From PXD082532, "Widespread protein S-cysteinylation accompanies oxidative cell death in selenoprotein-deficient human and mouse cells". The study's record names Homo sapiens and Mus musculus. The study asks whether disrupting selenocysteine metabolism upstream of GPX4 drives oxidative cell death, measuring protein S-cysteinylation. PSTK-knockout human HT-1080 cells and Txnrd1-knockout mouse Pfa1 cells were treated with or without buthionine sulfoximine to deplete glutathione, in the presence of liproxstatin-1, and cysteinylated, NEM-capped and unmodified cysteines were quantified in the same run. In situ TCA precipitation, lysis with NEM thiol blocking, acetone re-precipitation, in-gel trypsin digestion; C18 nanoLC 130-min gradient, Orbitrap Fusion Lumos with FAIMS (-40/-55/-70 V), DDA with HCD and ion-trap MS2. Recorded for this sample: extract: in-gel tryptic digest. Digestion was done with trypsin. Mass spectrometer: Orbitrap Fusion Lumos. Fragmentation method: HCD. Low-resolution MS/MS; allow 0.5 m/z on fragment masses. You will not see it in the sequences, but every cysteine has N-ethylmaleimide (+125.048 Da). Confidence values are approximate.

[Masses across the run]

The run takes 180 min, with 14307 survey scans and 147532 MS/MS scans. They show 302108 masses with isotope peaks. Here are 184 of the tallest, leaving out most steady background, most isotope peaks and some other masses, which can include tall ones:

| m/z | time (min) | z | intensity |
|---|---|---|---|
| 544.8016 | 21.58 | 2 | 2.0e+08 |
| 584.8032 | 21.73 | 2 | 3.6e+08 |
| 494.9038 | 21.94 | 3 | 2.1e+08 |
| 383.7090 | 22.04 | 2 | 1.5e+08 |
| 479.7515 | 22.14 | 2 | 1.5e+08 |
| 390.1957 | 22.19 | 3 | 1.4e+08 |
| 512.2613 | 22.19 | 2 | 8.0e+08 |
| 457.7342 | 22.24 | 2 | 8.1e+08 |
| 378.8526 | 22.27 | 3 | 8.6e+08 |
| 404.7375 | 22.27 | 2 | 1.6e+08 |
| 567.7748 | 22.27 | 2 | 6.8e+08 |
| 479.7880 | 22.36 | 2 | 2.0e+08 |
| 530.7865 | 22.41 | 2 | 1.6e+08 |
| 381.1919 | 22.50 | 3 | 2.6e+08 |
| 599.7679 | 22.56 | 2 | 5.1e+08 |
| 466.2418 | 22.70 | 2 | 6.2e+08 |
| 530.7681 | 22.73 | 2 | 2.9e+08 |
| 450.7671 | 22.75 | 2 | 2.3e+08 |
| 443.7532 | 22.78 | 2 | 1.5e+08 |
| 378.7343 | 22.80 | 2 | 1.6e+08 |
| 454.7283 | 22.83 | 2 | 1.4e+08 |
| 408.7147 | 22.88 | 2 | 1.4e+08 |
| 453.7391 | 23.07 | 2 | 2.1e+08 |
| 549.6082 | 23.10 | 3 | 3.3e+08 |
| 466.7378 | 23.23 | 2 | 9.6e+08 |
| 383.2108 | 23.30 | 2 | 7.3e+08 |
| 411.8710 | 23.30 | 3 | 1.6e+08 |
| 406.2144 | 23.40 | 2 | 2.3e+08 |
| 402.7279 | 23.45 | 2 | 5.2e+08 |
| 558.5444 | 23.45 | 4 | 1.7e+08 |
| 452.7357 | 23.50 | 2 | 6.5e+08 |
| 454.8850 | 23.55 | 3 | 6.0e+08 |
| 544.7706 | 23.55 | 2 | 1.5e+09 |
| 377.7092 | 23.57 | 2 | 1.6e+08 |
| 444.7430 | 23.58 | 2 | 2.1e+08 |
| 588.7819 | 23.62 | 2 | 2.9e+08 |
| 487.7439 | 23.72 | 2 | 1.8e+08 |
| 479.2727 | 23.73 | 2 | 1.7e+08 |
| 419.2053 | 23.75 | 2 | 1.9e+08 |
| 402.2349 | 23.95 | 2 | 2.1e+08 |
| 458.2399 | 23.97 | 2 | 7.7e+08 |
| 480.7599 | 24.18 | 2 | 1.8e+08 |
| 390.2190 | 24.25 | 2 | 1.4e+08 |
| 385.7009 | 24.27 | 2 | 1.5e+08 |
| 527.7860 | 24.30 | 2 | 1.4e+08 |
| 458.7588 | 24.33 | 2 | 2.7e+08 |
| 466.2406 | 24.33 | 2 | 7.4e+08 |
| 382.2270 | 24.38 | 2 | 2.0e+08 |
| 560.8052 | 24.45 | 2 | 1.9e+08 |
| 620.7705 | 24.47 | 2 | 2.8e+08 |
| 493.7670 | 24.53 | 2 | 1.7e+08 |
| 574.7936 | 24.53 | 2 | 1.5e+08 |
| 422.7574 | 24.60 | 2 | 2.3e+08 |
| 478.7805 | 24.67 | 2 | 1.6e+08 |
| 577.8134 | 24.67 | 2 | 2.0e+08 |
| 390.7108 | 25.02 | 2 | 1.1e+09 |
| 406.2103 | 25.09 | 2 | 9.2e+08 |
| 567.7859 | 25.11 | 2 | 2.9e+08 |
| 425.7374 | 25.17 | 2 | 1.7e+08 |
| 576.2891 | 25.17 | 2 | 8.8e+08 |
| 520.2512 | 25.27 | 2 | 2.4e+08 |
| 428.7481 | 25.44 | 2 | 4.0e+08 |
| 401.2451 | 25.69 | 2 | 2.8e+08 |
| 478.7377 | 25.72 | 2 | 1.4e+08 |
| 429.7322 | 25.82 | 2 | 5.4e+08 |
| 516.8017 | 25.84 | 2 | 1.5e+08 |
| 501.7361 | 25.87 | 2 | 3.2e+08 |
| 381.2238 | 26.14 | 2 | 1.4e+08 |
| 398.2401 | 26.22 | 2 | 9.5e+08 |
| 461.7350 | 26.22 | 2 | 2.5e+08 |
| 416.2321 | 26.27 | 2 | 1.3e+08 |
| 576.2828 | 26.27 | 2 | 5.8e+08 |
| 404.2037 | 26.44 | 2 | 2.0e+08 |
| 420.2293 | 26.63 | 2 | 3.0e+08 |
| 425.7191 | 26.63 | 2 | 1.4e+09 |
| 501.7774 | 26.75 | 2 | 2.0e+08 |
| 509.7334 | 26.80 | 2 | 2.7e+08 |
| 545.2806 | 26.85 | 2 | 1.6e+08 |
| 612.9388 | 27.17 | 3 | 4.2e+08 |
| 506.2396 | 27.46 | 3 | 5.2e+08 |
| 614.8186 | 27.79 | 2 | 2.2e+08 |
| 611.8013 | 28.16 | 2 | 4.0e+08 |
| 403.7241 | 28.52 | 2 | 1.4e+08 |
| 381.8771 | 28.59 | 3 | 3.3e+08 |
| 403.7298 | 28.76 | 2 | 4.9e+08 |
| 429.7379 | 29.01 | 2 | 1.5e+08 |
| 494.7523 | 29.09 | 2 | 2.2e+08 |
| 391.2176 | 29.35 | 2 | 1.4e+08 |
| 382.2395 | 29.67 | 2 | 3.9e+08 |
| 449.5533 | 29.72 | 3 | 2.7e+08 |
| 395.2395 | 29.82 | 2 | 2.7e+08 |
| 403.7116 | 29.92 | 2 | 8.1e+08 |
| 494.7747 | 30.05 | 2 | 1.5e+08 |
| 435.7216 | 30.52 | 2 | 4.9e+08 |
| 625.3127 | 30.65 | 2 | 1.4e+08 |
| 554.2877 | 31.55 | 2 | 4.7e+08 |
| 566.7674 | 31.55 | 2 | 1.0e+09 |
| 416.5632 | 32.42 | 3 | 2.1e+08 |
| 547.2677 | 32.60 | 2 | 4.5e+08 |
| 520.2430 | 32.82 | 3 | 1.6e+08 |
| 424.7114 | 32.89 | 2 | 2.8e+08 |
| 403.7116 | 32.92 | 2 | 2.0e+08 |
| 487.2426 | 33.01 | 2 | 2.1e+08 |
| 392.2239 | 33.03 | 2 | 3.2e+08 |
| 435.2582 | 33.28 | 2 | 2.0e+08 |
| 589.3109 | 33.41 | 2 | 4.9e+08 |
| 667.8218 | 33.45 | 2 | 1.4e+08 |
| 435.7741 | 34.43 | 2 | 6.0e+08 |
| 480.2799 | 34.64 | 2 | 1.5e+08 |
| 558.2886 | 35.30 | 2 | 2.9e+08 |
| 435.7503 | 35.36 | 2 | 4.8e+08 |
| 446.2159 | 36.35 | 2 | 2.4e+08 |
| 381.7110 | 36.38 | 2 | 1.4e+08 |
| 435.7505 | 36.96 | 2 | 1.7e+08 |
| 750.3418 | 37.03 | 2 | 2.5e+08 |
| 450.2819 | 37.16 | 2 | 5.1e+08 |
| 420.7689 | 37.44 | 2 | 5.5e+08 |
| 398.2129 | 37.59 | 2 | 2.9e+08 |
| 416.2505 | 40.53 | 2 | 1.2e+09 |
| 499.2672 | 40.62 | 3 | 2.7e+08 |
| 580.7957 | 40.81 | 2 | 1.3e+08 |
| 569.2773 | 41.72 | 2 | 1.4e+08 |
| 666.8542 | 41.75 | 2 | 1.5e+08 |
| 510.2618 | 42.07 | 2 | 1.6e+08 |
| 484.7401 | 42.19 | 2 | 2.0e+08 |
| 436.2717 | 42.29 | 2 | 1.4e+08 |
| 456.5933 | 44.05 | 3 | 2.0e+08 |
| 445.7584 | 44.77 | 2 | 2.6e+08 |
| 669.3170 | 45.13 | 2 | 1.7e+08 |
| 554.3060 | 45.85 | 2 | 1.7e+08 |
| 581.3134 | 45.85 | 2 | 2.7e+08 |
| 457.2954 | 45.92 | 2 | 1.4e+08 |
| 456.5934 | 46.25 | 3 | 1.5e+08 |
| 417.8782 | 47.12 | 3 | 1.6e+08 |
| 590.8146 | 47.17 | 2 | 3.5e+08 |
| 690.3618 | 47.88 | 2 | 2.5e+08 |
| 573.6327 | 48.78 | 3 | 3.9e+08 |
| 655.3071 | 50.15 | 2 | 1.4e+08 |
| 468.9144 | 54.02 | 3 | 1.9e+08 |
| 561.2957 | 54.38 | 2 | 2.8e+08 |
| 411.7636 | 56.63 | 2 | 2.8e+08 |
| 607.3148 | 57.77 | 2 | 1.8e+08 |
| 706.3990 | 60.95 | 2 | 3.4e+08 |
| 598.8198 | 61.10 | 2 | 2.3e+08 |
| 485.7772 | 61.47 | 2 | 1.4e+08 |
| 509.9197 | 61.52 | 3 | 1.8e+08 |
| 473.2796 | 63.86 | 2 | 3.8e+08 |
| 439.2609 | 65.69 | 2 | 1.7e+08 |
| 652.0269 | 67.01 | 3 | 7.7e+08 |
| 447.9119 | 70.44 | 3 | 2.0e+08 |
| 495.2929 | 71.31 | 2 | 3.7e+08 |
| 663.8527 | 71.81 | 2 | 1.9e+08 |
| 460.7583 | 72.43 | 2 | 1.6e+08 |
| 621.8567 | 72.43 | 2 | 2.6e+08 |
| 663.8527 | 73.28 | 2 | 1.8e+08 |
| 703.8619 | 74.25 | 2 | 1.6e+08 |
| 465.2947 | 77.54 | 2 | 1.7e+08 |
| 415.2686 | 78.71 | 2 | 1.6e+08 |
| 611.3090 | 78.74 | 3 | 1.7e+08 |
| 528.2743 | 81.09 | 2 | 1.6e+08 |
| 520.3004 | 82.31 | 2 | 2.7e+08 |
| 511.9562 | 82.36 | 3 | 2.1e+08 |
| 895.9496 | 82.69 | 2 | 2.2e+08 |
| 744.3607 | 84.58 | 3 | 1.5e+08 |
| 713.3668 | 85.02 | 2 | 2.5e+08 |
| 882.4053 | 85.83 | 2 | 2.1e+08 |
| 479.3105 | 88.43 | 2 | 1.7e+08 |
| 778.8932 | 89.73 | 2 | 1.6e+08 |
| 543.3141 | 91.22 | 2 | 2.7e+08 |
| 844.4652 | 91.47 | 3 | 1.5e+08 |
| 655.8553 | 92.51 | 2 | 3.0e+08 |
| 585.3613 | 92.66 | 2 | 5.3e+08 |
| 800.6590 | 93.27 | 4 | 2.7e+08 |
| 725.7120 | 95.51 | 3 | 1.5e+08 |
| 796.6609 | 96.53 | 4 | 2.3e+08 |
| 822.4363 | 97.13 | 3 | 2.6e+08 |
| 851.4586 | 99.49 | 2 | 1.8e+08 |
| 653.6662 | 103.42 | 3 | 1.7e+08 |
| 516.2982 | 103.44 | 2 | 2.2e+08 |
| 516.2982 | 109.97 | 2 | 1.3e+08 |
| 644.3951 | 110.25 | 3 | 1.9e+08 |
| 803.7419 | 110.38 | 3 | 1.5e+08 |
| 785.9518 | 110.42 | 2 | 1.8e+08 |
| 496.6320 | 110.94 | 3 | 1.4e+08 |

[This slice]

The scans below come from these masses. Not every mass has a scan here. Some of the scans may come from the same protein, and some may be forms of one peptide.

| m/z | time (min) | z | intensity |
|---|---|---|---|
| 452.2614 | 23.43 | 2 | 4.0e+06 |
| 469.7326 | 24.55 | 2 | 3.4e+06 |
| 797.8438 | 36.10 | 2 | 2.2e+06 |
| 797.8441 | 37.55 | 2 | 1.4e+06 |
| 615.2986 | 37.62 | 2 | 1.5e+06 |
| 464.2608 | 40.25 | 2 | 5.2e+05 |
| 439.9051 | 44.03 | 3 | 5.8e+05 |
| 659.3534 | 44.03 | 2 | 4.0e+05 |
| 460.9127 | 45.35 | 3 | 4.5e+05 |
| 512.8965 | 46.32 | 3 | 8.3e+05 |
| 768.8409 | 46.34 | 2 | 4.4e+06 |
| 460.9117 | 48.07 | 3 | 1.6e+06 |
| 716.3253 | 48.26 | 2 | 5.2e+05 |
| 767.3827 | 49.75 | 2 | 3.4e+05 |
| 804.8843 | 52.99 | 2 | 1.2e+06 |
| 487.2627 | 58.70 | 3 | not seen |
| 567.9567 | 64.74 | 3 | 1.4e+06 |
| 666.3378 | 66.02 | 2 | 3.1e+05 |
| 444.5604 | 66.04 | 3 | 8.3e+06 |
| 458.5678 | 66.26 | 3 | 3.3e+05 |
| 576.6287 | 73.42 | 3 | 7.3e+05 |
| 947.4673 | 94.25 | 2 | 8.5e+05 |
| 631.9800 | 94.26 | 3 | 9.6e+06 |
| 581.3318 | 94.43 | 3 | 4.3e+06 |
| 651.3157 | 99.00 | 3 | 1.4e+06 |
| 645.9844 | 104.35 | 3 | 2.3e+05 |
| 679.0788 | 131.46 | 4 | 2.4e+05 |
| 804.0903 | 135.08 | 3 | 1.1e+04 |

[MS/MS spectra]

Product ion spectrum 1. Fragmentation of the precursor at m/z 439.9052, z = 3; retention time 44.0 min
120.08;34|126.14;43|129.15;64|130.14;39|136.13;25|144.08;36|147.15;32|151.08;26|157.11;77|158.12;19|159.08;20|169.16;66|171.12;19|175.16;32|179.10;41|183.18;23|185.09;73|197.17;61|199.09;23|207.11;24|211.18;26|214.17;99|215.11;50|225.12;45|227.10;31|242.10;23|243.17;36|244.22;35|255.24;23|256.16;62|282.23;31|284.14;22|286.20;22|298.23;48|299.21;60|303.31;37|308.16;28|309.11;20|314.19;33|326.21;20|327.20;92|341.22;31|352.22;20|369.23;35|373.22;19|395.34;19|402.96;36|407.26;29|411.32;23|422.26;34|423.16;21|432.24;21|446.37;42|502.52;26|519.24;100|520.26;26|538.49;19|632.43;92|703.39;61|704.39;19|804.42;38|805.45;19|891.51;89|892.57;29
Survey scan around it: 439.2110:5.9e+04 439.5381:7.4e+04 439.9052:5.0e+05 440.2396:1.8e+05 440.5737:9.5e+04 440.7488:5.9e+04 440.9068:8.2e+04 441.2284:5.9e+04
Suggested sequence: [Acetyl]-EAALSTALSEKR
Confidence: 85%
Source protein: Prelamin-A/C (LMNA, P02545, Homo sapiens)
Marked peaks:
a(1)+ 144.08
y(1)-H2O+ 157.11
y(1)+ 175.16
b(2)+ 243.17
a(3)+ or y(2)-NH3+ 286.20
y(2)+ 303.31
b(6)++ 308.16
b(3)+ 314.19
y(6)++ 352.22
y(7)++ 402.96
y(3)+ 432.24
y(8)++ 446.37
y(4)+ 519.24
y(4)+ isotope 520.26
y(10)++ 538.49
y(5)+ 632.43
y(6)+ 703.39
y(6)+ isotope 704.39
y(7)+ 804.42
y(7)+ isotope 805.45
y(8)+ 891.51
y(8)+ isotope 892.57

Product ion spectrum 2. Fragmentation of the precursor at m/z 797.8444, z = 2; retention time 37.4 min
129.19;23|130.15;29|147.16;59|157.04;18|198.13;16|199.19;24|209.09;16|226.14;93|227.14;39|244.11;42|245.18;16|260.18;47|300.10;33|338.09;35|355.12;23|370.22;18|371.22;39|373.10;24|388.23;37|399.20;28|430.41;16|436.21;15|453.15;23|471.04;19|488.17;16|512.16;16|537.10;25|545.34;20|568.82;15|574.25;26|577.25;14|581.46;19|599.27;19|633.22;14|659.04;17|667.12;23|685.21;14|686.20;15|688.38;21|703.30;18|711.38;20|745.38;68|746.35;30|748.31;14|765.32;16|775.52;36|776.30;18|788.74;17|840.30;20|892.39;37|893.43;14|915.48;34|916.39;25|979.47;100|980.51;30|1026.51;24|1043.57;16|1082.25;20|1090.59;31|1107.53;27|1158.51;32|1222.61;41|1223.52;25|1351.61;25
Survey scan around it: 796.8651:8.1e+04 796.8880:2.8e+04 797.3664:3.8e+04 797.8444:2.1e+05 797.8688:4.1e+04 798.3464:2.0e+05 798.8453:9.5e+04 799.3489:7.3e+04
Suggested sequence: [Acetyl]-SNEDQSM[Oxidation]GNWQIK
Confidence: 50%
Source protein: Prelamin-A/C (LMNA, P02545, Homo sapiens), if the peptide is right
Marked peaks:
y(1)-H2O+ 129.19
b(1)+ or y(1)-NH3+ 130.15
y(1)+ 147.16
b(2)-H2O+ 226.14
b(2)+ 244.11
y(2)+ 260.18
b(3)-H2O+ 355.12
y(3)-H2O+ 370.22
y(3)-NH3+ 371.22
b(3)+ 373.10
y(3)+ 388.23
b(4)-NH3+ 471.04
b(4)+ 488.17
y(4)+ 574.25
b(5)-NH3+ 599.27
b(6)-H2O+ 685.21
b(6)-NH3+ 686.20
y(5)+ 688.38
b(6)+ 703.30
y(6)+ 745.38
y(6)+ isotope 746.35
p-H2O++ 788.74
y(7)+ 892.39
y(7)+ isotope 893.43
y(8)+ 979.47
y(8)+ isotope 980.51
y(9)+ 1107.53
y(10)+ 1222.61
y(10)+ isotope 1223.52
y(11)+ 1351.61

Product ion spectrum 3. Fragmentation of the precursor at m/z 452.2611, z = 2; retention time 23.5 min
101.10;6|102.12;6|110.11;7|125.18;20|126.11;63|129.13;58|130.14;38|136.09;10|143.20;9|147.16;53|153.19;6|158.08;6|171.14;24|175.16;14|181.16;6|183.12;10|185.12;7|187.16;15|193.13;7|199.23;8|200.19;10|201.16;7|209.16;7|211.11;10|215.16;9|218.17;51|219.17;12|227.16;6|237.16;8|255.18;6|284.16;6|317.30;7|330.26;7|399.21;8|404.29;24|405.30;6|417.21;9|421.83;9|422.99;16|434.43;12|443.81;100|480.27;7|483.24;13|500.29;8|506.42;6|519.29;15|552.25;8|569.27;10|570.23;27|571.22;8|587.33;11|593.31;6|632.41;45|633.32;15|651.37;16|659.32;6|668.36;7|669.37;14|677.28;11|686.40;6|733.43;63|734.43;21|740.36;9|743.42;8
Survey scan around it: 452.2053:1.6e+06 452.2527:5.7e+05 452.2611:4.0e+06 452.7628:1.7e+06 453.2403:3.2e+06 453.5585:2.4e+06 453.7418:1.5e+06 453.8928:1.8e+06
Suggested sequence: [Acetyl]-KTLDSVAK
Confidence: 90%
Source protein: Prelamin-A/C (LMNA, P02545, Homo sapiens)
Marked peaks:
y(1)-H2O+ 129.13
a(1)+ 143.20
y(1)+ 147.16
b(1)+ 171.14
y(2)-H2O+ 200.19
y(2)+ 218.17
b(2)-NH3+ 255.18
y(3)+ 317.30
y(4)+ 404.29
y(4)+ isotope 405.30
b(4)-NH3+ 483.24
b(4)+ 500.29
y(5)+ 519.29
b(5)-H2O+ 569.27
b(5)-NH3+ 570.23
b(5)-NH3+ isotope 571.22
b(5)+ 587.33
y(6)+ 632.41
y(6)+ isotope 633.32
b(6)-H2O+ 668.36
b(6)-NH3+ 669.37
b(6)+ 686.40
y(7)+ 733.43
y(7)+ isotope 734.43
b(7)-NH3+ 740.36

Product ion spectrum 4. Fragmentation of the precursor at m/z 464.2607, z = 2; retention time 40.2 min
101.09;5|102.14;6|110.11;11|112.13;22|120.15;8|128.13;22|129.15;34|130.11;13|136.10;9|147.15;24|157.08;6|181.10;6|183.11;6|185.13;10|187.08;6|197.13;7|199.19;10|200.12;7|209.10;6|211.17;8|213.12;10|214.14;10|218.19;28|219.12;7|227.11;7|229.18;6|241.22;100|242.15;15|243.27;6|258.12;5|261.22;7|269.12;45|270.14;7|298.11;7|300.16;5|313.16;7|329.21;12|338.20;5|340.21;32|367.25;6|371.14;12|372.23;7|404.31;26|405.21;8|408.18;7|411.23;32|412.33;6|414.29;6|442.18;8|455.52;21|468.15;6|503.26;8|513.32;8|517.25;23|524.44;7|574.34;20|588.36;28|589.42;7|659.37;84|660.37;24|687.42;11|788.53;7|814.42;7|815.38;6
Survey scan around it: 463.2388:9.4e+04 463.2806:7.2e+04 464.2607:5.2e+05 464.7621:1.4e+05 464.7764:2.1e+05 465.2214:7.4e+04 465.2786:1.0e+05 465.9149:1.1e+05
Suggested sequence: [Delta:H(2)C(2)]-LEAALGEAK
Confidence: 85%
Source protein: Prelamin-A/C (LMNA, P02545, Homo sapiens)
Marked peaks:
a(1)+ 112.13
y(1)-H2O+ 129.15
y(1)+ 147.15
y(2)+ 218.19
a(2)+ 241.22
b(2)+ 269.12
y(3)-H2O+ 329.21
b(3)+ 340.21
y(4)+ 404.31
y(4)+ isotope 405.21
b(4)+ 411.23
b(4)+ isotope 412.33
p-H2O++ 455.52
y(5)+ 517.25
b(5)+ 524.44
y(6)+ 588.36
y(6)+ isotope 589.42
y(7)+ 659.37
y(7)+ isotope 660.37
y(8)+ 788.53

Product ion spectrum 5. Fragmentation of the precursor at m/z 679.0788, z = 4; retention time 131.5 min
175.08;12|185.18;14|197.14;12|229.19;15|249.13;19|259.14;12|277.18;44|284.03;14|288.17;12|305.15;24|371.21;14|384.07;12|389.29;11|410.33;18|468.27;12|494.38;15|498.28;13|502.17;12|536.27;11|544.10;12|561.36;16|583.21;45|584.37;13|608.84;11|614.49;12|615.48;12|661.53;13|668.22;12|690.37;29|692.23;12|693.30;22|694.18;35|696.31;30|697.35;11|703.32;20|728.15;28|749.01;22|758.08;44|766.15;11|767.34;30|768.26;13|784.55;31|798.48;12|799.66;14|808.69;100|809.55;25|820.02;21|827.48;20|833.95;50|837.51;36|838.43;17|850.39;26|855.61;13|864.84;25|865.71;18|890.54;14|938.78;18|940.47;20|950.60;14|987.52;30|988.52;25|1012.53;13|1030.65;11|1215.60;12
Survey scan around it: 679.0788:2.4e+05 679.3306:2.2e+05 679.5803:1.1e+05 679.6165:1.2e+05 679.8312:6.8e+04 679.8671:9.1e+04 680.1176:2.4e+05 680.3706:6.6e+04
Suggested sequence: [Acetyl]-DFYDLAAFITEGLEVHFVEHYR
Confidence: 85%
Source protein: Lon protease homolog, mitochondrial (LONP1, P36776, Homo sapiens)
Marked peaks:
y(1)+ 175.08
a(2)+ 277.18
b(2)+ 305.15
b(3)+ 468.27
y(7)++ 494.38
b(4)+ 583.21
b(4)+ isotope 584.37
b(12)++ or y(11)++ 693.30
b(5)+ 696.31
b(5)+ isotope 697.35
y(5)+ 703.32
y(12)++ 758.08
b(6)+ 767.34
b(6)+ isotope 768.26
y(13)++ 808.69
y(6)+ 850.39
y(14)++ 864.84
y(15)++ 938.78
y(7)+ 987.52
y(9)+ 1215.60

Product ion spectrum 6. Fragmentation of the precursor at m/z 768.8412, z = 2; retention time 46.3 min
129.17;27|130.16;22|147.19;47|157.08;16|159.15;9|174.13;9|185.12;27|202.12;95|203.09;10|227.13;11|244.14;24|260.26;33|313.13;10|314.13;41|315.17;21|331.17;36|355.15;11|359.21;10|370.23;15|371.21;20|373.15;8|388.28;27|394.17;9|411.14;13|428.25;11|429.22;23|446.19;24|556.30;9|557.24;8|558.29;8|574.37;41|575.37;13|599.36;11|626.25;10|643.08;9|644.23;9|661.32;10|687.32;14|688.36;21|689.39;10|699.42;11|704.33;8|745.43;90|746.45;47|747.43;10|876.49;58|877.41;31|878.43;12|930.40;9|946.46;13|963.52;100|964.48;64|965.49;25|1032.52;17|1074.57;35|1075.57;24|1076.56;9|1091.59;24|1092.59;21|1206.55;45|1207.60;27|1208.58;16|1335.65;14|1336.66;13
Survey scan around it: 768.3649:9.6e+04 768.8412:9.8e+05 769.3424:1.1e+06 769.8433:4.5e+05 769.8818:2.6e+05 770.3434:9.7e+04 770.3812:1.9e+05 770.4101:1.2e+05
Suggested sequence: SNEDQSMGNWQIK
Confidence: 99%
Source protein: Prelamin-A/C (LMNA, P02545, Homo sapiens)
Marked peaks:
y(1)-H2O+ 129.17
y(1)+ 147.19
W immonium 159.15
a(2)+ 174.13
b(2)-NH3+ 185.12
b(2)+ 202.12
y(2)+ 260.26
b(3)-H2O+ 313.13
b(3)-NH3+ 314.13
b(3)+ 331.17
y(3)-H2O+ 370.23
y(6)++ 373.15
y(3)+ 388.28
b(4)-H2O+ 428.25
b(4)-NH3+ 429.22
b(4)+ 446.19
b(5)-H2O+ or y(4)-H2O+ 556.30
y(4)+ 574.37
y(4)+ isotope 575.37
b(6)-NH3+ 644.23
b(6)+ 661.32
y(5)+ 688.36
y(5)+ isotope 689.39
y(6)+ 745.43
y(6)+ isotope 746.45
y(7)+ 876.49
y(7)+ isotope 877.41
y(8)-NH3+ or b(9)-NH3+ 946.46
y(8)+ 963.52
y(8)+ isotope 964.48
y(9)-NH3+ 1074.57
y(9)-NH3+ isotope 1075.57
y(9)+ 1091.59
y(10)+ 1206.55
y(10)+ isotope 1207.60
y(11)+ 1335.65
y(11)+ isotope 1336.66

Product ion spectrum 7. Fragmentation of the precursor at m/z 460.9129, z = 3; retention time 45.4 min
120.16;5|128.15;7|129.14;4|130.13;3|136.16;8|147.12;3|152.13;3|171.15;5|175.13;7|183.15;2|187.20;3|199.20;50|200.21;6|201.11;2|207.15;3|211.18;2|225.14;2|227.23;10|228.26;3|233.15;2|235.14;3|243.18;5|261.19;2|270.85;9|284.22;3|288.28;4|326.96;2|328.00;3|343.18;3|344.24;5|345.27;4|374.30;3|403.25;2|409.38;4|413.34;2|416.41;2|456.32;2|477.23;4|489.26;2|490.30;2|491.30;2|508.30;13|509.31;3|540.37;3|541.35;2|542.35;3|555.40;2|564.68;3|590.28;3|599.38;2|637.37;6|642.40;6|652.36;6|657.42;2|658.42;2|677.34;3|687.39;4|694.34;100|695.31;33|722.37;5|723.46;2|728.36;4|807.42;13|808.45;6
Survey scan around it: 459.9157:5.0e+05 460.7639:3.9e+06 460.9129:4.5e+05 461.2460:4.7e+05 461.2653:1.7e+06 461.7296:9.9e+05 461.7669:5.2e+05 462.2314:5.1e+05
Suggested sequence: [Acetyl]-RTLEGELHDLR
Confidence: 70%
Source protein: Prelamin-A/C (LMNA, P02545, Homo sapiens), if the peptide is right
Marked peaks:
a(1)+ 171.15
y(1)+ 175.13
b(1)+ 199.20
y(4)++ 270.85
y(2)+ 288.28
y(3)+ 403.25
b(3)+ 413.34
y(4)+ 540.37
b(4)+ 542.35
b(5)+ 599.38
b(6)+ 728.36

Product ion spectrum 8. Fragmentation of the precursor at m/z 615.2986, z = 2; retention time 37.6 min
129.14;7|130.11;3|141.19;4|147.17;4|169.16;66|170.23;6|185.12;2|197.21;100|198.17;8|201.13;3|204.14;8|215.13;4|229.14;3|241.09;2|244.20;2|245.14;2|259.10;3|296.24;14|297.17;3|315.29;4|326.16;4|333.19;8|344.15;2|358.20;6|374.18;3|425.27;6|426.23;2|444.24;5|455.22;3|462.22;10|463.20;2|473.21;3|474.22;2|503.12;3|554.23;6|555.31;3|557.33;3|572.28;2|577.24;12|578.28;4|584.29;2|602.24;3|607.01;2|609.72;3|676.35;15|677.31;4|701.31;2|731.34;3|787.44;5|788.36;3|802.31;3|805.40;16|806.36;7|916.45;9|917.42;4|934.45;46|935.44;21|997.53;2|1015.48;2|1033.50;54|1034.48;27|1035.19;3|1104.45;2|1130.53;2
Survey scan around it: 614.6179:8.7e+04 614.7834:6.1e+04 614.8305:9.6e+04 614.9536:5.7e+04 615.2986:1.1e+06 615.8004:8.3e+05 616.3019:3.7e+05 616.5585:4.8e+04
Suggested sequence: [Delta:H(2)C(2)]-VAVEEVDEEGK
Confidence: 80%
Source protein: Prelamin-A/C (LMNA, P02545, Homo sapiens), if the peptide is right
Marked peaks:
y(1)-H2O+ 129.14
y(1)+ 147.17
a(2)+ 169.16
b(2)+ 197.21
y(2)+ 204.14
b(3)+ 296.24
y(3)-H2O+ 315.29
y(3)+ 333.19
b(4)+ 425.27
b(4)+ isotope 426.23
y(4)-H2O+ 444.24
y(4)+ 462.22
y(4)+ isotope 463.20
b(5)+ 554.23
b(5)+ isotope 555.31
y(5)+ 577.24
y(5)+ isotope 578.28
y(6)+ 676.35
y(6)+ isotope 677.31
y(7)-H2O+ 787.44
y(7)+ 805.40
y(7)+ isotope 806.36
y(8)-H2O+ 916.45
y(8)+ 934.45
y(8)+ isotope 935.44
y(9)-H2O+ 1015.48
y(9)+ 1033.50
y(9)+ isotope 1034.48
y(10)+ 1104.45

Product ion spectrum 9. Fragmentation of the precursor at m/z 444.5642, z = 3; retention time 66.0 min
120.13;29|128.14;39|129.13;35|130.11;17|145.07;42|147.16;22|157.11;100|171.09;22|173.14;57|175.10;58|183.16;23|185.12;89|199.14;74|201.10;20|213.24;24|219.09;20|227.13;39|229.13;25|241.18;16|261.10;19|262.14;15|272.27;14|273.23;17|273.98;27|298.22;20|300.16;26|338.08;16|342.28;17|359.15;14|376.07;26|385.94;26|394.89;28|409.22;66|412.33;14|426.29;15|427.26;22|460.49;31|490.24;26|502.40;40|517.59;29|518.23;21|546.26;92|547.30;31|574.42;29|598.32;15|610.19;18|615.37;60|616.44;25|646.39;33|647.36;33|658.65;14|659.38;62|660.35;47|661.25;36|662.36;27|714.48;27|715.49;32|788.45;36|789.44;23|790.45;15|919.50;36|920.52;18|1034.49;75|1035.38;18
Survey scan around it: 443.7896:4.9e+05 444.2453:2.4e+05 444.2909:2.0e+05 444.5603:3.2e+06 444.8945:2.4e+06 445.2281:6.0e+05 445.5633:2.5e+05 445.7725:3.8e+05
Suggested sequence: LALDMEIHAYR
Confidence: 99%
Source protein: Prelamin-A/C (LMNA, P02545, Homo sapiens)
Marked peaks:
a(2)+ or y(1)-H2O+ 157.11
y(1)+ 175.10
b(2)+ 185.12
b(3)+ 298.22
y(2)+ 338.08
y(6)++ 394.89
y(3)+ 409.22
y(7)++ 460.49
y(8)++ 518.23
y(4)+ 546.26
y(4)+ isotope 547.30
y(9)++ 574.42
y(10)++ 610.19
y(5)+ 659.38
y(6)+ 788.45
y(6)+ isotope 789.44
y(7)+ 919.50
y(7)+ isotope 920.52
y(8)+ 1034.49
y(8)+ isotope 1035.38

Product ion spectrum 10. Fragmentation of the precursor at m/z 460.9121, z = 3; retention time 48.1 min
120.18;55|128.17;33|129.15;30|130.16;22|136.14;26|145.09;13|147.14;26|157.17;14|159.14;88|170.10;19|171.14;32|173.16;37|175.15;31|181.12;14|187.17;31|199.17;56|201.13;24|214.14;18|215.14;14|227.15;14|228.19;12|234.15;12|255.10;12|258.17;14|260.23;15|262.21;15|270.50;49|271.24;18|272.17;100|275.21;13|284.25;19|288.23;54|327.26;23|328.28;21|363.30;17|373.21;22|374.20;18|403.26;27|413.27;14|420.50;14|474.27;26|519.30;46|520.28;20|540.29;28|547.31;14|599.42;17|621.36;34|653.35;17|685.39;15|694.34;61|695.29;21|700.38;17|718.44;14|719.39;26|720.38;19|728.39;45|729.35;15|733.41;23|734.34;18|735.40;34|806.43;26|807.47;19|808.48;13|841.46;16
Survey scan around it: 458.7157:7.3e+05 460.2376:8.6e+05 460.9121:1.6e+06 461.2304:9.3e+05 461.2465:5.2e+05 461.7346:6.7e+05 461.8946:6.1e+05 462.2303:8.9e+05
Suggested sequence: unassigned

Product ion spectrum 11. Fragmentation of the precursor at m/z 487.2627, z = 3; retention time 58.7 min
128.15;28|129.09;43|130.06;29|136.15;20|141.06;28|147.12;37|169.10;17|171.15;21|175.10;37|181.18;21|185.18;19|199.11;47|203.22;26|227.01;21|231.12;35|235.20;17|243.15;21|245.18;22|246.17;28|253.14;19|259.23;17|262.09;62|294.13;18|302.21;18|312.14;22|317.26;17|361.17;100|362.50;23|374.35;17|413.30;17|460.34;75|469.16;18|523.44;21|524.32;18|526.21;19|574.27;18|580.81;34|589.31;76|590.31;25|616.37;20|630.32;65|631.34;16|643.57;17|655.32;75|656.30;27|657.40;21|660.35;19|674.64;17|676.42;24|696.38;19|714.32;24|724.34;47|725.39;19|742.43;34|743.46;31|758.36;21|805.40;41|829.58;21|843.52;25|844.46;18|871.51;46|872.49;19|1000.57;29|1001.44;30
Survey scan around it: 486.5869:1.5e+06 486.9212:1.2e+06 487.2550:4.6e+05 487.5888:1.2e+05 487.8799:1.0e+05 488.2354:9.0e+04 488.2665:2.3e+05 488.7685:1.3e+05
Suggested sequence: [Acetyl]-LRITESEEVVSR
Confidence: 70%
Source protein: Prelamin-A/C (LMNA, P02545, Homo sapiens), if the peptide is right
Marked peaks:
a(1)+ 128.15
y(1)+ 175.10
y(3)++ 181.18
y(2)+ 262.09
b(2)-H2O+ 294.13
b(2)+ 312.14
y(3)+ 361.17
y(4)+ 460.34
y(5)+ 589.31
y(5)+ isotope 590.31
b(11)++ 643.57
b(5)+ 655.32
b(5)+ isotope 656.30
b(6)+ 742.43
y(7)+ 805.40
b(7)+ 871.51
b(7)+ isotope 872.49
b(8)+ 1000.57

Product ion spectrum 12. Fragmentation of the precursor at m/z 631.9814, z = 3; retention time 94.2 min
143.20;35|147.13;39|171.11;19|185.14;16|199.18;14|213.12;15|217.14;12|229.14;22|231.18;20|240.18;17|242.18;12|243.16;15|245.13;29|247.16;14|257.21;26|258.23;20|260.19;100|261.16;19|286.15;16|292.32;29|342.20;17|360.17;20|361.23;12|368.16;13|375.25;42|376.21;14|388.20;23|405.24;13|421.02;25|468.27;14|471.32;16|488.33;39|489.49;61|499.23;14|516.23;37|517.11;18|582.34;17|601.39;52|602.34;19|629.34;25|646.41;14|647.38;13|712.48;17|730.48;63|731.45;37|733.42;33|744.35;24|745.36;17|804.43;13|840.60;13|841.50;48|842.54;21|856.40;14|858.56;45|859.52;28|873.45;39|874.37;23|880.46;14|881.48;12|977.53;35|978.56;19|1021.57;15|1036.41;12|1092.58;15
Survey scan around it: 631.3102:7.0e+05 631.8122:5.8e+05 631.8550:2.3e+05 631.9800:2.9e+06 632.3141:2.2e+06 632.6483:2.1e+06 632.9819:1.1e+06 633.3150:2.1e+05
Suggested sequence: MQQQLDEYQELLDIK
Confidence: 99%
Source protein: Prelamin-A/C (LMNA, P02545, Homo sapiens)
Marked peaks:
y(1)+ 147.13
y(2)-H2O+ or b(2)-H2O+ 242.18
y(2)-NH3+ or b(2)-NH3+ 243.16
y(2)+ 260.19
a(3)+ 360.17
y(3)+ 375.25
y(3)+ isotope 376.21
b(3)+ 388.20
y(4)-NH3+ 471.32
y(4)+ 488.33
b(4)-NH3+ 499.23
b(4)+ 516.23
y(5)+ 601.39
y(5)+ isotope 602.34
b(5)+ 629.34
y(6)-H2O+ 712.48
y(6)+ 730.48
y(6)+ isotope 731.45
b(6)+ 744.35
y(7)+ 858.56
y(7)+ isotope 859.52
b(7)+ 873.45
b(7)+ isotope 874.37
y(8)+ 1021.57
b(8)+ 1036.41

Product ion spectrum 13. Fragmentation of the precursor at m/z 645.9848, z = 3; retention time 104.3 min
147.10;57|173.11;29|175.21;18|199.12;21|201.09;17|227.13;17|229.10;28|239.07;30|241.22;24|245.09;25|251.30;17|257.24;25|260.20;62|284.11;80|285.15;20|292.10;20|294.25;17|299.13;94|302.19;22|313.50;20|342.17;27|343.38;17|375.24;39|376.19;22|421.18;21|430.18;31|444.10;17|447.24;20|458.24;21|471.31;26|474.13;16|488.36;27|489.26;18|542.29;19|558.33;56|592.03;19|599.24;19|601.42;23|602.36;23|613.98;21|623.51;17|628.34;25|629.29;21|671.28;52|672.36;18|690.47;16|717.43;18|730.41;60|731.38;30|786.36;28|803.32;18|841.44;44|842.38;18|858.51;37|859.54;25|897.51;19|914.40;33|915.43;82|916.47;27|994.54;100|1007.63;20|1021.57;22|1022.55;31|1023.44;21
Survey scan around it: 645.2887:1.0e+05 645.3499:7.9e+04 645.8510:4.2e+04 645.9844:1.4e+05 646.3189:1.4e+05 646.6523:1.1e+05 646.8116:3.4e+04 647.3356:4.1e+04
Relative to scan 12, this peptide measures about 42.01 Da heavier. Shared peaks include scan 12's y(1)+, y(2)+, y(3)+, y(4)+, y(5)+, y(6)+, y(7)+ and y(8)+. Moved by the same mass: scan 12's b(3)+ to 430.18, b(4)+ to 558.33, b(5)+ to 671.28, b(6)+ to 786.36, b(7)+ to 915.43.
Suggested sequence: [Acetyl]-MQQQLDEYQELLDIK
Confidence: 75%
Source protein: Prelamin-A/C (LMNA, P02545, Homo sapiens), if the peptide is right
Marked peaks:
y(1)+ 147.10
y(2)+ 260.20
b(2)-H2O+ 284.11
b(2)+ 302.19
y(3)+ 375.24
b(3)+ 430.18
b(7)++ 458.24
y(4)-NH3+ 471.31
y(4)+ 488.36
b(4)+ 558.33
y(5)+ 601.42
b(5)+ 671.28
b(5)+ isotope 672.36
y(6)+ 730.41
y(6)+ isotope 731.38
b(6)+ 786.36
y(7)+ 858.51
y(7)+ isotope 859.54
b(7)+ 915.43
b(7)+ isotope 916.47
y(8)+ 1021.57

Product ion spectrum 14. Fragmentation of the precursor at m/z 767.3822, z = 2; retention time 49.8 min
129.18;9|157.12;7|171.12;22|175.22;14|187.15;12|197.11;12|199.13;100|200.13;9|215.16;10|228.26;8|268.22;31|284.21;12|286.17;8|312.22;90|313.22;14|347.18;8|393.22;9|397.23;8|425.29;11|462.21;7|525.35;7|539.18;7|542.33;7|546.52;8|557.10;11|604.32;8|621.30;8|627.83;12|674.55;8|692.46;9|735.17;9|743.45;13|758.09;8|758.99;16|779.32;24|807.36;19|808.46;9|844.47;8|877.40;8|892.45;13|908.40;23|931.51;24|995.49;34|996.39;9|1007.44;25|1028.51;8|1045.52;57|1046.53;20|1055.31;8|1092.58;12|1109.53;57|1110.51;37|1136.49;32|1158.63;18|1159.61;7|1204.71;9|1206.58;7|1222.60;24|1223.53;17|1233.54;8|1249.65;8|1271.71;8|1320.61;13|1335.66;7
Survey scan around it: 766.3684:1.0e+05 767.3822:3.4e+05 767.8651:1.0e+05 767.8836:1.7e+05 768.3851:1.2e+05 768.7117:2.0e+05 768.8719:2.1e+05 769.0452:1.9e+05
Suggested sequence: [Delta:H(2)C(2)]-TALINSTGEEVAM[Oxidation]R
Confidence: 85%
Source protein: Prelamin-A/C (LMNA, P02545, Homo sapiens)
Marked peaks:
y(1)-H2O+ 157.12
a(2)+ 171.12
y(1)+ 175.22
b(2)+ 199.13
a(3)+ 284.21
b(3)+ 312.22
y(3)+ 393.22
a(4)+ 397.23
b(4)+ 425.29
y(5)-NH3+ 604.32
y(5)+ 621.30
y(7)+ 807.36
y(7)+ isotope 808.46
y(8)+ 908.40
y(9)+ 995.49
y(9)+ isotope 996.39
y(10)-NH3+ 1092.58
y(10)+ 1109.53
y(10)+ isotope 1110.51
y(11)+ 1222.60
y(11)+ isotope 1223.53
y(12)+ 1335.66

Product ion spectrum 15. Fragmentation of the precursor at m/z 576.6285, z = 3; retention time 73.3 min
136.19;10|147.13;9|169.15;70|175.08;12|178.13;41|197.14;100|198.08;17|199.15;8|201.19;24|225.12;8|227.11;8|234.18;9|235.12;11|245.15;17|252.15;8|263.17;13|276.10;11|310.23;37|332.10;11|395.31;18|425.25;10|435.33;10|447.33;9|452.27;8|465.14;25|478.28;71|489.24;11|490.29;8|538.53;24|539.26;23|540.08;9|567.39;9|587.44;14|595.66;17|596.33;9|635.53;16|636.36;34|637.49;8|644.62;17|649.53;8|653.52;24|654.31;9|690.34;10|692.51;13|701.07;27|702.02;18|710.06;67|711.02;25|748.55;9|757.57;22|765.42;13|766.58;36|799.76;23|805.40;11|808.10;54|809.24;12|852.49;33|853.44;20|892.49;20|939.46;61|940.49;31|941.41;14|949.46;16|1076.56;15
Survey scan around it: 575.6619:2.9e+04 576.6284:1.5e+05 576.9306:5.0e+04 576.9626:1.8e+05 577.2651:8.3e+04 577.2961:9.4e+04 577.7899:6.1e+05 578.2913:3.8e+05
Suggested sequence: [Delta:H(2)C(2)]-LGLLDNHSSEFNVTR
Confidence: 85%
Source protein: Lon protease homolog, mitochondrial (LONP1, P36776, Homo sapiens)
Marked peaks:
a(2)+ 169.15
y(1)+ 175.08
b(2)+ 197.14
y(4)++ 245.15
y(2)+ 276.10
b(3)+ 310.23
b(7)++ or a(4)+ 395.31
y(4)+ 489.24
y(10)++ 595.66
y(5)+ 636.36
y(5)+ isotope 637.49
y(11)++ 653.52
y(12)++ 710.06
y(13)-H2O++ 757.57
y(6)+ 765.42
y(13)++ 766.58
y(7)+ 852.49
y(7)+ isotope 853.44
y(8)+ 939.46
y(8)+ isotope 940.49
y(9)+ 1076.56

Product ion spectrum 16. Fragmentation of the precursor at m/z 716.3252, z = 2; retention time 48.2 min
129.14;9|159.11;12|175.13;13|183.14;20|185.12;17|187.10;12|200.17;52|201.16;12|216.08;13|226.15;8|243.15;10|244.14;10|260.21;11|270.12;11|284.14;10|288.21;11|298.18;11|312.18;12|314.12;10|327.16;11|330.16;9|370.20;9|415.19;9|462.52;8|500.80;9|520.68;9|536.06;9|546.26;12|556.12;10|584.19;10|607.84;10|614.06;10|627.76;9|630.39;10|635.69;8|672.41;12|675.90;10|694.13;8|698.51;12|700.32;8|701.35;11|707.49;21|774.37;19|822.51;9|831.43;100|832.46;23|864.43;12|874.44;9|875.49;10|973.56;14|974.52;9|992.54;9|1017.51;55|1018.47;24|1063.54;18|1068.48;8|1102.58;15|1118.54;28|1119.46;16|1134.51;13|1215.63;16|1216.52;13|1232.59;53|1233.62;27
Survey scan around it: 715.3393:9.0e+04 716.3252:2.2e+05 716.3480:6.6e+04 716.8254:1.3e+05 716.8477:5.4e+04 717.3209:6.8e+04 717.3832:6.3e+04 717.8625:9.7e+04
Suggested sequence: AQNTWGCGNSLR
Confidence: 99%
Source protein: Prelamin-A/C (LMNA, P02545, Homo sapiens)
Marked peaks:
W immonium 159.11
y(1)+ 175.13
b(2)-NH3+ 183.14
b(2)+ 200.17
y(2)+ 288.21
b(3)+ 314.12
b(4)+ 415.19
y(5)+ 546.26
b(5)-NH3+ 584.19
p-H2O++ 707.49
y(6)+ 774.37
y(7)+ 831.43
y(7)+ isotope 832.46
y(8)+ 1017.51
y(8)+ isotope 1018.47
y(9)+ 1118.54
y(9)+ isotope 1119.46
y(10)+ 1232.59
y(10)+ isotope 1233.62

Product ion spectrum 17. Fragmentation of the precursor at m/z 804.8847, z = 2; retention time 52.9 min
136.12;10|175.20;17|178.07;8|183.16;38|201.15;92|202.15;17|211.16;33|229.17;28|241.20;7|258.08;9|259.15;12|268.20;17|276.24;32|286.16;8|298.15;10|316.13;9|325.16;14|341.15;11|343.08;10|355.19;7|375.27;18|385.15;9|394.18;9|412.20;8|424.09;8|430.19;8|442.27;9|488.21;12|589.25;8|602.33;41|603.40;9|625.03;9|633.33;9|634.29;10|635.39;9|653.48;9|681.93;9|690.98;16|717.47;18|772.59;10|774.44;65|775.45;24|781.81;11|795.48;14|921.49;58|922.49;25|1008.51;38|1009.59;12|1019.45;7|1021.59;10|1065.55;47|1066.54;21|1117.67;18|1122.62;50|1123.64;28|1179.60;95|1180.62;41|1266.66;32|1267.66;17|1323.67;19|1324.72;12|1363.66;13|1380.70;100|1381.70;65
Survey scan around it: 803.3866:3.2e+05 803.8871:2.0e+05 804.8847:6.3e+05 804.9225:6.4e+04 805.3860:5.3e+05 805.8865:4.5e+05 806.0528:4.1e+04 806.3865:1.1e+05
Suggested sequence: none found

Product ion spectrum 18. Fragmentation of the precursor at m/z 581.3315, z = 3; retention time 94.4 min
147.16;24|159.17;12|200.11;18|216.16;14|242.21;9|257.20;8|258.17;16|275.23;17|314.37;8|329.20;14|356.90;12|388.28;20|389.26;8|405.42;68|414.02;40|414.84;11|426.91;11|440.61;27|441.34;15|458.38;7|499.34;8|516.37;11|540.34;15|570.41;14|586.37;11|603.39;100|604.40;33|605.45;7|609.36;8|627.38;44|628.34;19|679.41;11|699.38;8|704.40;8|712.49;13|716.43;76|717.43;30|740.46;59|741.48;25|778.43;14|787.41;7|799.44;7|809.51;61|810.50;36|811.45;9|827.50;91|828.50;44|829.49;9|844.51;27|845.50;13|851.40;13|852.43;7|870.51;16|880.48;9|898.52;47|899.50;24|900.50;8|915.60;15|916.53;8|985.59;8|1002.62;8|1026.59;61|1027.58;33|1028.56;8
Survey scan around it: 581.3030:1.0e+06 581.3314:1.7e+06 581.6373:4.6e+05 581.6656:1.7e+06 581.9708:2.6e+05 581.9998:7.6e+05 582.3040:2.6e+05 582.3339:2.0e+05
Suggested sequence: [Acetyl]-IRIDSLSAQLSQLQK
Confidence: 80%
Source protein: Prelamin-A/C (LMNA, P02545, Homo sapiens), if the peptide is right
Marked peaks:
y(1)+ 147.16
y(2)-H2O+ 257.20
y(2)-NH3+ 258.17
y(2)+ 275.23
b(5)++ 314.37
y(3)+ 388.28
b(7)-H2O++ 405.42
b(7)++ or y(7)-H2O++ 414.02
y(8)++ 458.38
y(4)-NH3+ 499.34
y(4)+ 516.37
b(4)+ 540.34
b(10)++ 570.41
y(5)-NH3+ 586.37
y(5)+ 603.39
y(5)+ isotope 604.40
b(5)-H2O+ 609.36
b(5)+ 627.38
b(5)+ isotope 628.34
a(6)+ 712.49
y(6)+ 716.43
y(6)+ isotope 717.43
b(6)+ 740.46
b(6)+ isotope 741.48
b(7)-H2O+ 809.51
b(7)-H2O+ isotope 810.50
b(7)+ 827.50
b(7)+ isotope 828.50
y(7)+ 844.51
y(7)+ isotope 845.50
b(8)-H2O+ 880.48
b(8)+ 898.52
b(8)+ isotope 899.50
y(8)+ 915.60
y(8)+ isotope 916.53
y(9)-NH3+ 985.59
y(9)+ 1002.62
b(9)+ 1026.59
b(9)+ isotope 1027.58

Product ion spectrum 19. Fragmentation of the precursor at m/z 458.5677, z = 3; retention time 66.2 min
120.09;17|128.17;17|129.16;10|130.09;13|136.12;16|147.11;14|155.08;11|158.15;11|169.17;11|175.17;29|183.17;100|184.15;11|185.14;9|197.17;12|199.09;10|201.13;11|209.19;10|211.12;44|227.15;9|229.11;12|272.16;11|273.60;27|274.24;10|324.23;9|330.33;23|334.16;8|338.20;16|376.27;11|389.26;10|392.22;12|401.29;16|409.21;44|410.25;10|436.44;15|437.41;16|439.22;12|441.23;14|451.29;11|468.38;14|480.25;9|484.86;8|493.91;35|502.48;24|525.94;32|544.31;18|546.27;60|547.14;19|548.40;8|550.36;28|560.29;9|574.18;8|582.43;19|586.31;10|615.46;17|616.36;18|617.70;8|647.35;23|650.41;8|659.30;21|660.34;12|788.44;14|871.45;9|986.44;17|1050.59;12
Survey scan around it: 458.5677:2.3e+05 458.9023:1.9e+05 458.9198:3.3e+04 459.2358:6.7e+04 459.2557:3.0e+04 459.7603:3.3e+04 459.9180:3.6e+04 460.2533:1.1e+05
Relative to scan 9, this peptide measures about 42.01 Da heavier. Recurring here: scan 9's y(1)+, y(2)+, y(3)+, y(4)+, y(5)+ and y(6)+.
Suggested sequence: [Delta:H(2)C(2)]-LALDM[Oxidation]EIHAYR
Confidence: 85%
Source protein: Prelamin-A/C (LMNA, P02545, Homo sapiens)
Marked peaks:
Y immonium 136.12
y(1)+ 175.17
a(2)+ 183.17
b(2)+ 211.12
y(4)++ 273.60
b(3)+ 324.23
y(5)++ 330.33
y(2)+ 338.20
y(3)-NH3+ 392.22
y(3)+ 409.21
y(3)+ isotope 410.25
b(4)+ 439.22
y(7)++ 468.38
y(8)++ 525.94
y(4)+ 546.27
y(4)+ isotope 547.14
y(9)-NH3++ 574.18
y(9)++ 582.43
b(5)+ 586.31
y(10)++ 617.70
y(5)+ 659.30
y(6)+ 788.44
y(8)+ 1050.59

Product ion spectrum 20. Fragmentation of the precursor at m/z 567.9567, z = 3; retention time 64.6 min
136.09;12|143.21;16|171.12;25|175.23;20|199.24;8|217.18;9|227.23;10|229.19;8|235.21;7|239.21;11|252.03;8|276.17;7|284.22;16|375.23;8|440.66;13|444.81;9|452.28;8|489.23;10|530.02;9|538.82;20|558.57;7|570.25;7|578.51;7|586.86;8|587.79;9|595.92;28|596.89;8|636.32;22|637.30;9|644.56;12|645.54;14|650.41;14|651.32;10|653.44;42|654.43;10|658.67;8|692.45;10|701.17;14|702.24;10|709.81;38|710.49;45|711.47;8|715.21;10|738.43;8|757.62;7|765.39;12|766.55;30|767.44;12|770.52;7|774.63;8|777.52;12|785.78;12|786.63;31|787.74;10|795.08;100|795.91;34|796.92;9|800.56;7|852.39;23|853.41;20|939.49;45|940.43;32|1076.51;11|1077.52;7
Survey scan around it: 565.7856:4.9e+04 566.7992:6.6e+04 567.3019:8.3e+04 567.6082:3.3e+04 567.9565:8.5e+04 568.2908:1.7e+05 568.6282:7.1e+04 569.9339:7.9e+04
Compared with scan 15, this peptide measures about 26.02 Da lighter. Shared peaks include that scan's y(6)+, y(7)+, y(8)+, y(9)+, y(10)++, y(11)++, y(12)++ and y(13)++. Shifted by that mass: that scan's b(2)+ to 171.12, b(3)+ to 284.22.
Suggested sequence: LGLLDNHSSEFNVTR
Confidence: 99%
Source protein: Lon protease homolog, mitochondrial (LONP1, P36776, Homo sapiens)
Marked peaks:
b(2)+ 171.12
y(1)+ 175.23
y(2)+ 276.17
b(3)+ 284.22
y(3)+ 375.23
y(4)+ 489.23
y(9)++ 538.82
y(10)++ 595.92
y(5)+ 636.32
y(5)+ isotope 637.30
y(11)++ 653.44
y(12)++ 709.81
y(13)-H2O++ 757.62
y(6)+ 765.39
y(13)++ 766.55
y(14)++ 795.08
y(7)+ 852.39
y(8)+ 939.49
y(8)+ isotope 940.43
y(9)+ 1076.51
y(9)+ isotope 1077.52

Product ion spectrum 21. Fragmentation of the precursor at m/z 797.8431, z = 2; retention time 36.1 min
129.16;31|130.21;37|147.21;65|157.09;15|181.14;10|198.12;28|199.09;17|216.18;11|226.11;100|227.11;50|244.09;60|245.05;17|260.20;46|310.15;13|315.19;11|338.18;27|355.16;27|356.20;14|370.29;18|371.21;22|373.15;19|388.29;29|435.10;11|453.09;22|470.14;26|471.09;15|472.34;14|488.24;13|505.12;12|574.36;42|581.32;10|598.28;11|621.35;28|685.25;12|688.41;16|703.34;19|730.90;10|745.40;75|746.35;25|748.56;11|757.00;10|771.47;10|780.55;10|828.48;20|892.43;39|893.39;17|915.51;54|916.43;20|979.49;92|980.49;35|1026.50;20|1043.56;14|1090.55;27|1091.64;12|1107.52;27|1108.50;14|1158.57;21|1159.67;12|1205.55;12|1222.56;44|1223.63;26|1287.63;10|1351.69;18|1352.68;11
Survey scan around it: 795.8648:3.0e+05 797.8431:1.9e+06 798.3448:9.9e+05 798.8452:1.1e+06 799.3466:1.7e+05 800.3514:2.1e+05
Suggested sequence: [Acetyl]-SNEDQSM[Oxidation]GNWQIK
Confidence: 30%
Source protein: Prelamin-A/C (LMNA, P02545, Homo sapiens), if the peptide is right
Marked peaks:
y(1)-H2O+ 129.16
b(1)+ 130.21
y(1)+ 147.21
a(2)+ 216.18
b(2)-H2O+ 226.11
b(2)+ 244.09
y(2)+ 260.20
b(3)-H2O+ 355.16
y(3)-H2O+ 370.29
y(3)-NH3+ 371.21
b(3)+ 373.15
y(3)+ 388.29
b(4)-H2O+ 470.14
b(4)+ 488.24
y(4)+ 574.36
b(5)-H2O+ 598.28
b(6)-H2O+ 685.25
y(5)+ 688.41
b(6)+ 703.34
y(6)+ 745.40
y(6)+ isotope 746.35
y(7)+ 892.43
y(7)+ isotope 893.39
y(8)+ 979.49
y(8)+ isotope 980.49
y(9)-NH3+ 1090.55
y(9)-NH3+ isotope 1091.64
y(9)+ 1107.52
y(9)+ isotope 1108.50
y(10)-NH3+ 1205.55
y(10)+ 1222.56
y(10)+ isotope 1223.63
y(11)+ 1351.69
y(11)+ isotope 1352.68

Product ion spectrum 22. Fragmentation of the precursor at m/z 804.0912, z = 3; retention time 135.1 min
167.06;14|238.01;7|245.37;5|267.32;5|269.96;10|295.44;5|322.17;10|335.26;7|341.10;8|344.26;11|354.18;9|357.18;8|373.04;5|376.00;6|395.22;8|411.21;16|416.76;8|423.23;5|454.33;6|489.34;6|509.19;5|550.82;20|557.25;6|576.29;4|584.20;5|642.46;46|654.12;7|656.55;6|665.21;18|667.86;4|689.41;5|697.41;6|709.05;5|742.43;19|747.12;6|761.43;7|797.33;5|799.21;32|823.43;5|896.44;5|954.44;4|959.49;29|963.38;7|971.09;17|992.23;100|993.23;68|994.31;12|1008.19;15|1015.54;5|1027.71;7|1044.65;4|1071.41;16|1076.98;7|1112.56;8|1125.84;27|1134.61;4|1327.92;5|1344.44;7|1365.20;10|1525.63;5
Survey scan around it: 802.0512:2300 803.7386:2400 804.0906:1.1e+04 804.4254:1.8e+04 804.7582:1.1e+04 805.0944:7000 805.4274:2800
Suggested sequence: DGPSAGCTIVTALLSLAMGRPVR
Confidence: 90%
Source protein: Lon protease homolog, mitochondrial (LONP1, P36776, Homo sapiens)
Marked peaks:
b(3)+ 269.96
y(3)-NH3+ 354.18
b(4)+ 357.18
y(10)++ 550.82
y(5)+ 584.20
y(12)++ 642.46
b(13)++ 656.55
y(6)-H2O+ 697.41
y(14)++ 742.43
y(15)++ 799.21
y(18)++ 992.23
y(19)++ 1027.71
y(20)++ 1071.41

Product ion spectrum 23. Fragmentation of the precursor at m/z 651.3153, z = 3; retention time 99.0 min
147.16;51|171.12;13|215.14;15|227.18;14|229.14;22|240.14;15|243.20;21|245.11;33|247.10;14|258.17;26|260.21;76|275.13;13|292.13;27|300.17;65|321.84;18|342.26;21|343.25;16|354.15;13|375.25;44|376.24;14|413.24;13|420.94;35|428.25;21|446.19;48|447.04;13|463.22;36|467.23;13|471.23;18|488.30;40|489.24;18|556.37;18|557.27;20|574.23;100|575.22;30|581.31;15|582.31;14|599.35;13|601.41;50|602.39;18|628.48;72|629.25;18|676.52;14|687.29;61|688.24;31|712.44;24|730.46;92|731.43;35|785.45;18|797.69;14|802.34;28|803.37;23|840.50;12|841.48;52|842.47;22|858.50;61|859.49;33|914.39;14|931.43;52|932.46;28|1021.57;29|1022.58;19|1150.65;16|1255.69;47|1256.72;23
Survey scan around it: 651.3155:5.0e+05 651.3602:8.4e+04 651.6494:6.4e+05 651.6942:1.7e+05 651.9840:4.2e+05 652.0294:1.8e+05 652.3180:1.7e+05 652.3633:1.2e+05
Suggested sequence: [Acetyl]-M[Oxidation]QQQLDEYQELLDIK
Confidence: 45%
Source protein: Prelamin-A/C (LMNA, P02545, Homo sapiens), if the peptide is right
Marked peaks:
y(1)+ 147.16
y(2)-NH3+ 243.20
y(2)+ 260.21
y(3)+ 375.25
y(3)+ isotope 376.24
b(3)-H2O+ 428.25
b(3)+ 446.19
b(3)+ isotope 447.04
y(4)+ 488.30
b(4)-NH3+ 557.27
b(4)+ 574.23
b(4)+ isotope 575.22
y(5)+ 601.41
y(5)+ isotope 602.39
b(10)++ 676.52
b(5)+ 687.29
b(5)+ isotope 688.24
y(6)-H2O+ 712.44
y(6)+ 730.46
y(6)+ isotope 731.43
b(6)+ 802.34
y(7)-H2O+ 840.50
y(7)+ 858.50
y(7)+ isotope 859.49
b(7)-NH3+ 914.39
b(7)+ 931.43
b(7)+ isotope 932.46
y(8)+ 1021.57
y(8)+ isotope 1022.58
y(9)+ 1150.65

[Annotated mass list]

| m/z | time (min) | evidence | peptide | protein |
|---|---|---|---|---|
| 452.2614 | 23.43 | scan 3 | [Acetyl]-KTLDSVAK | LMNA |
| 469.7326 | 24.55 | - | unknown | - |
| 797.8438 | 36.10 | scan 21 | [Acetyl]-SNEDQSM[Oxidation]GNWQIK (only a guess) | LMNA, if the peptide is right |
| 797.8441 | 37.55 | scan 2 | [Acetyl]-SNEDQSM[Oxidation]GNWQIK (uncertain) | LMNA, if the peptide is right |
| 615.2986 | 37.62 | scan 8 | [Delta:H(2)C(2)]-VAVEEVDEEGK (uncertain) | LMNA, if the peptide is right |
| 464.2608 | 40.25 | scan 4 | [Delta:H(2)C(2)]-LEAALGEAK | LMNA |
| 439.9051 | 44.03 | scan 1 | [Acetyl]-EAALSTALSEKR | LMNA |
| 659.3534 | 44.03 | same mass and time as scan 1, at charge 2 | [Acetyl]-EAALSTALSEKR | LMNA |
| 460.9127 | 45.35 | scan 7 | [Acetyl]-RTLEGELHDLR (uncertain) | LMNA, if the peptide is right |
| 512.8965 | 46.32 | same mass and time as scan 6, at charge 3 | SNEDQSMGNWQIK | LMNA |
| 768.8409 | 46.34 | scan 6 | SNEDQSMGNWQIK | LMNA |
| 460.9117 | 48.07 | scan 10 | unknown | - |
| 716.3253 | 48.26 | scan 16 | AQNTWGCGNSLR | LMNA |
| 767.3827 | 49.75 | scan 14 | [Delta:H(2)C(2)]-TALINSTGEEVAM[Oxidation]R | LMNA |
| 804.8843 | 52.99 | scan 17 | unknown | - |
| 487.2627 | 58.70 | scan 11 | [Acetyl]-LRITESEEVVSR (uncertain) | LMNA, if the peptide is right |
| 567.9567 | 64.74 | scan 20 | LGLLDNHSSEFNVTR | LONP1 |
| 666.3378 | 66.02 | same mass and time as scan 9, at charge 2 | LALDMEIHAYR | LMNA |
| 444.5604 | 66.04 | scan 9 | LALDMEIHAYR | LMNA |
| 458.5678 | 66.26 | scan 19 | [Delta:H(2)C(2)]-LALDM[Oxidation]EIHAYR | LMNA |
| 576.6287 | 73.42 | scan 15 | [Delta:H(2)C(2)]-LGLLDNHSSEFNVTR | LONP1 |
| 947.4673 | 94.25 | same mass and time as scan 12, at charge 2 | MQQQLDEYQELLDIK | LMNA |
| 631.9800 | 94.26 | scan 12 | MQQQLDEYQELLDIK | LMNA |
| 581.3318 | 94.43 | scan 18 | [Acetyl]-IRIDSLSAQLSQLQK (uncertain) | LMNA, if the peptide is right |
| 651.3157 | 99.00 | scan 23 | [Acetyl]-M[Oxidation]QQQLDEYQELLDIK (only a guess) | LMNA, if the peptide is right |
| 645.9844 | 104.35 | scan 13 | [Acetyl]-MQQQLDEYQELLDIK (uncertain) | LMNA, if the peptide is right |
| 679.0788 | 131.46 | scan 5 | [Acetyl]-DFYDLAAFITEGLEVHFVEHYR | LONP1 |
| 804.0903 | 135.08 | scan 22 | DGPSAGCTIVTALLSLAMGRPVR | LONP1 |

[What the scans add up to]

- Scans 1, 3, 4, 6, 9, 12, 14, 16 and 19: 8 peptides of Prelamin-A/C (LMNA, P02545, Homo sapiens). These scans cover residues 90-97, 145-156, 172-180, 352-377, 458-470 and 516-541 of its 664 residues. Scans 2, 7, 8, 11, 13, 18, 21 and 23 may belong here too.
- Scans 5, 15, 20 and 22: 3 peptides of Lon protease homolog, mitochondrial (LONP1, P36776, Homo sapiens). These scans cover residues 445-459, 852-874 and 919-940 of its 959 residues.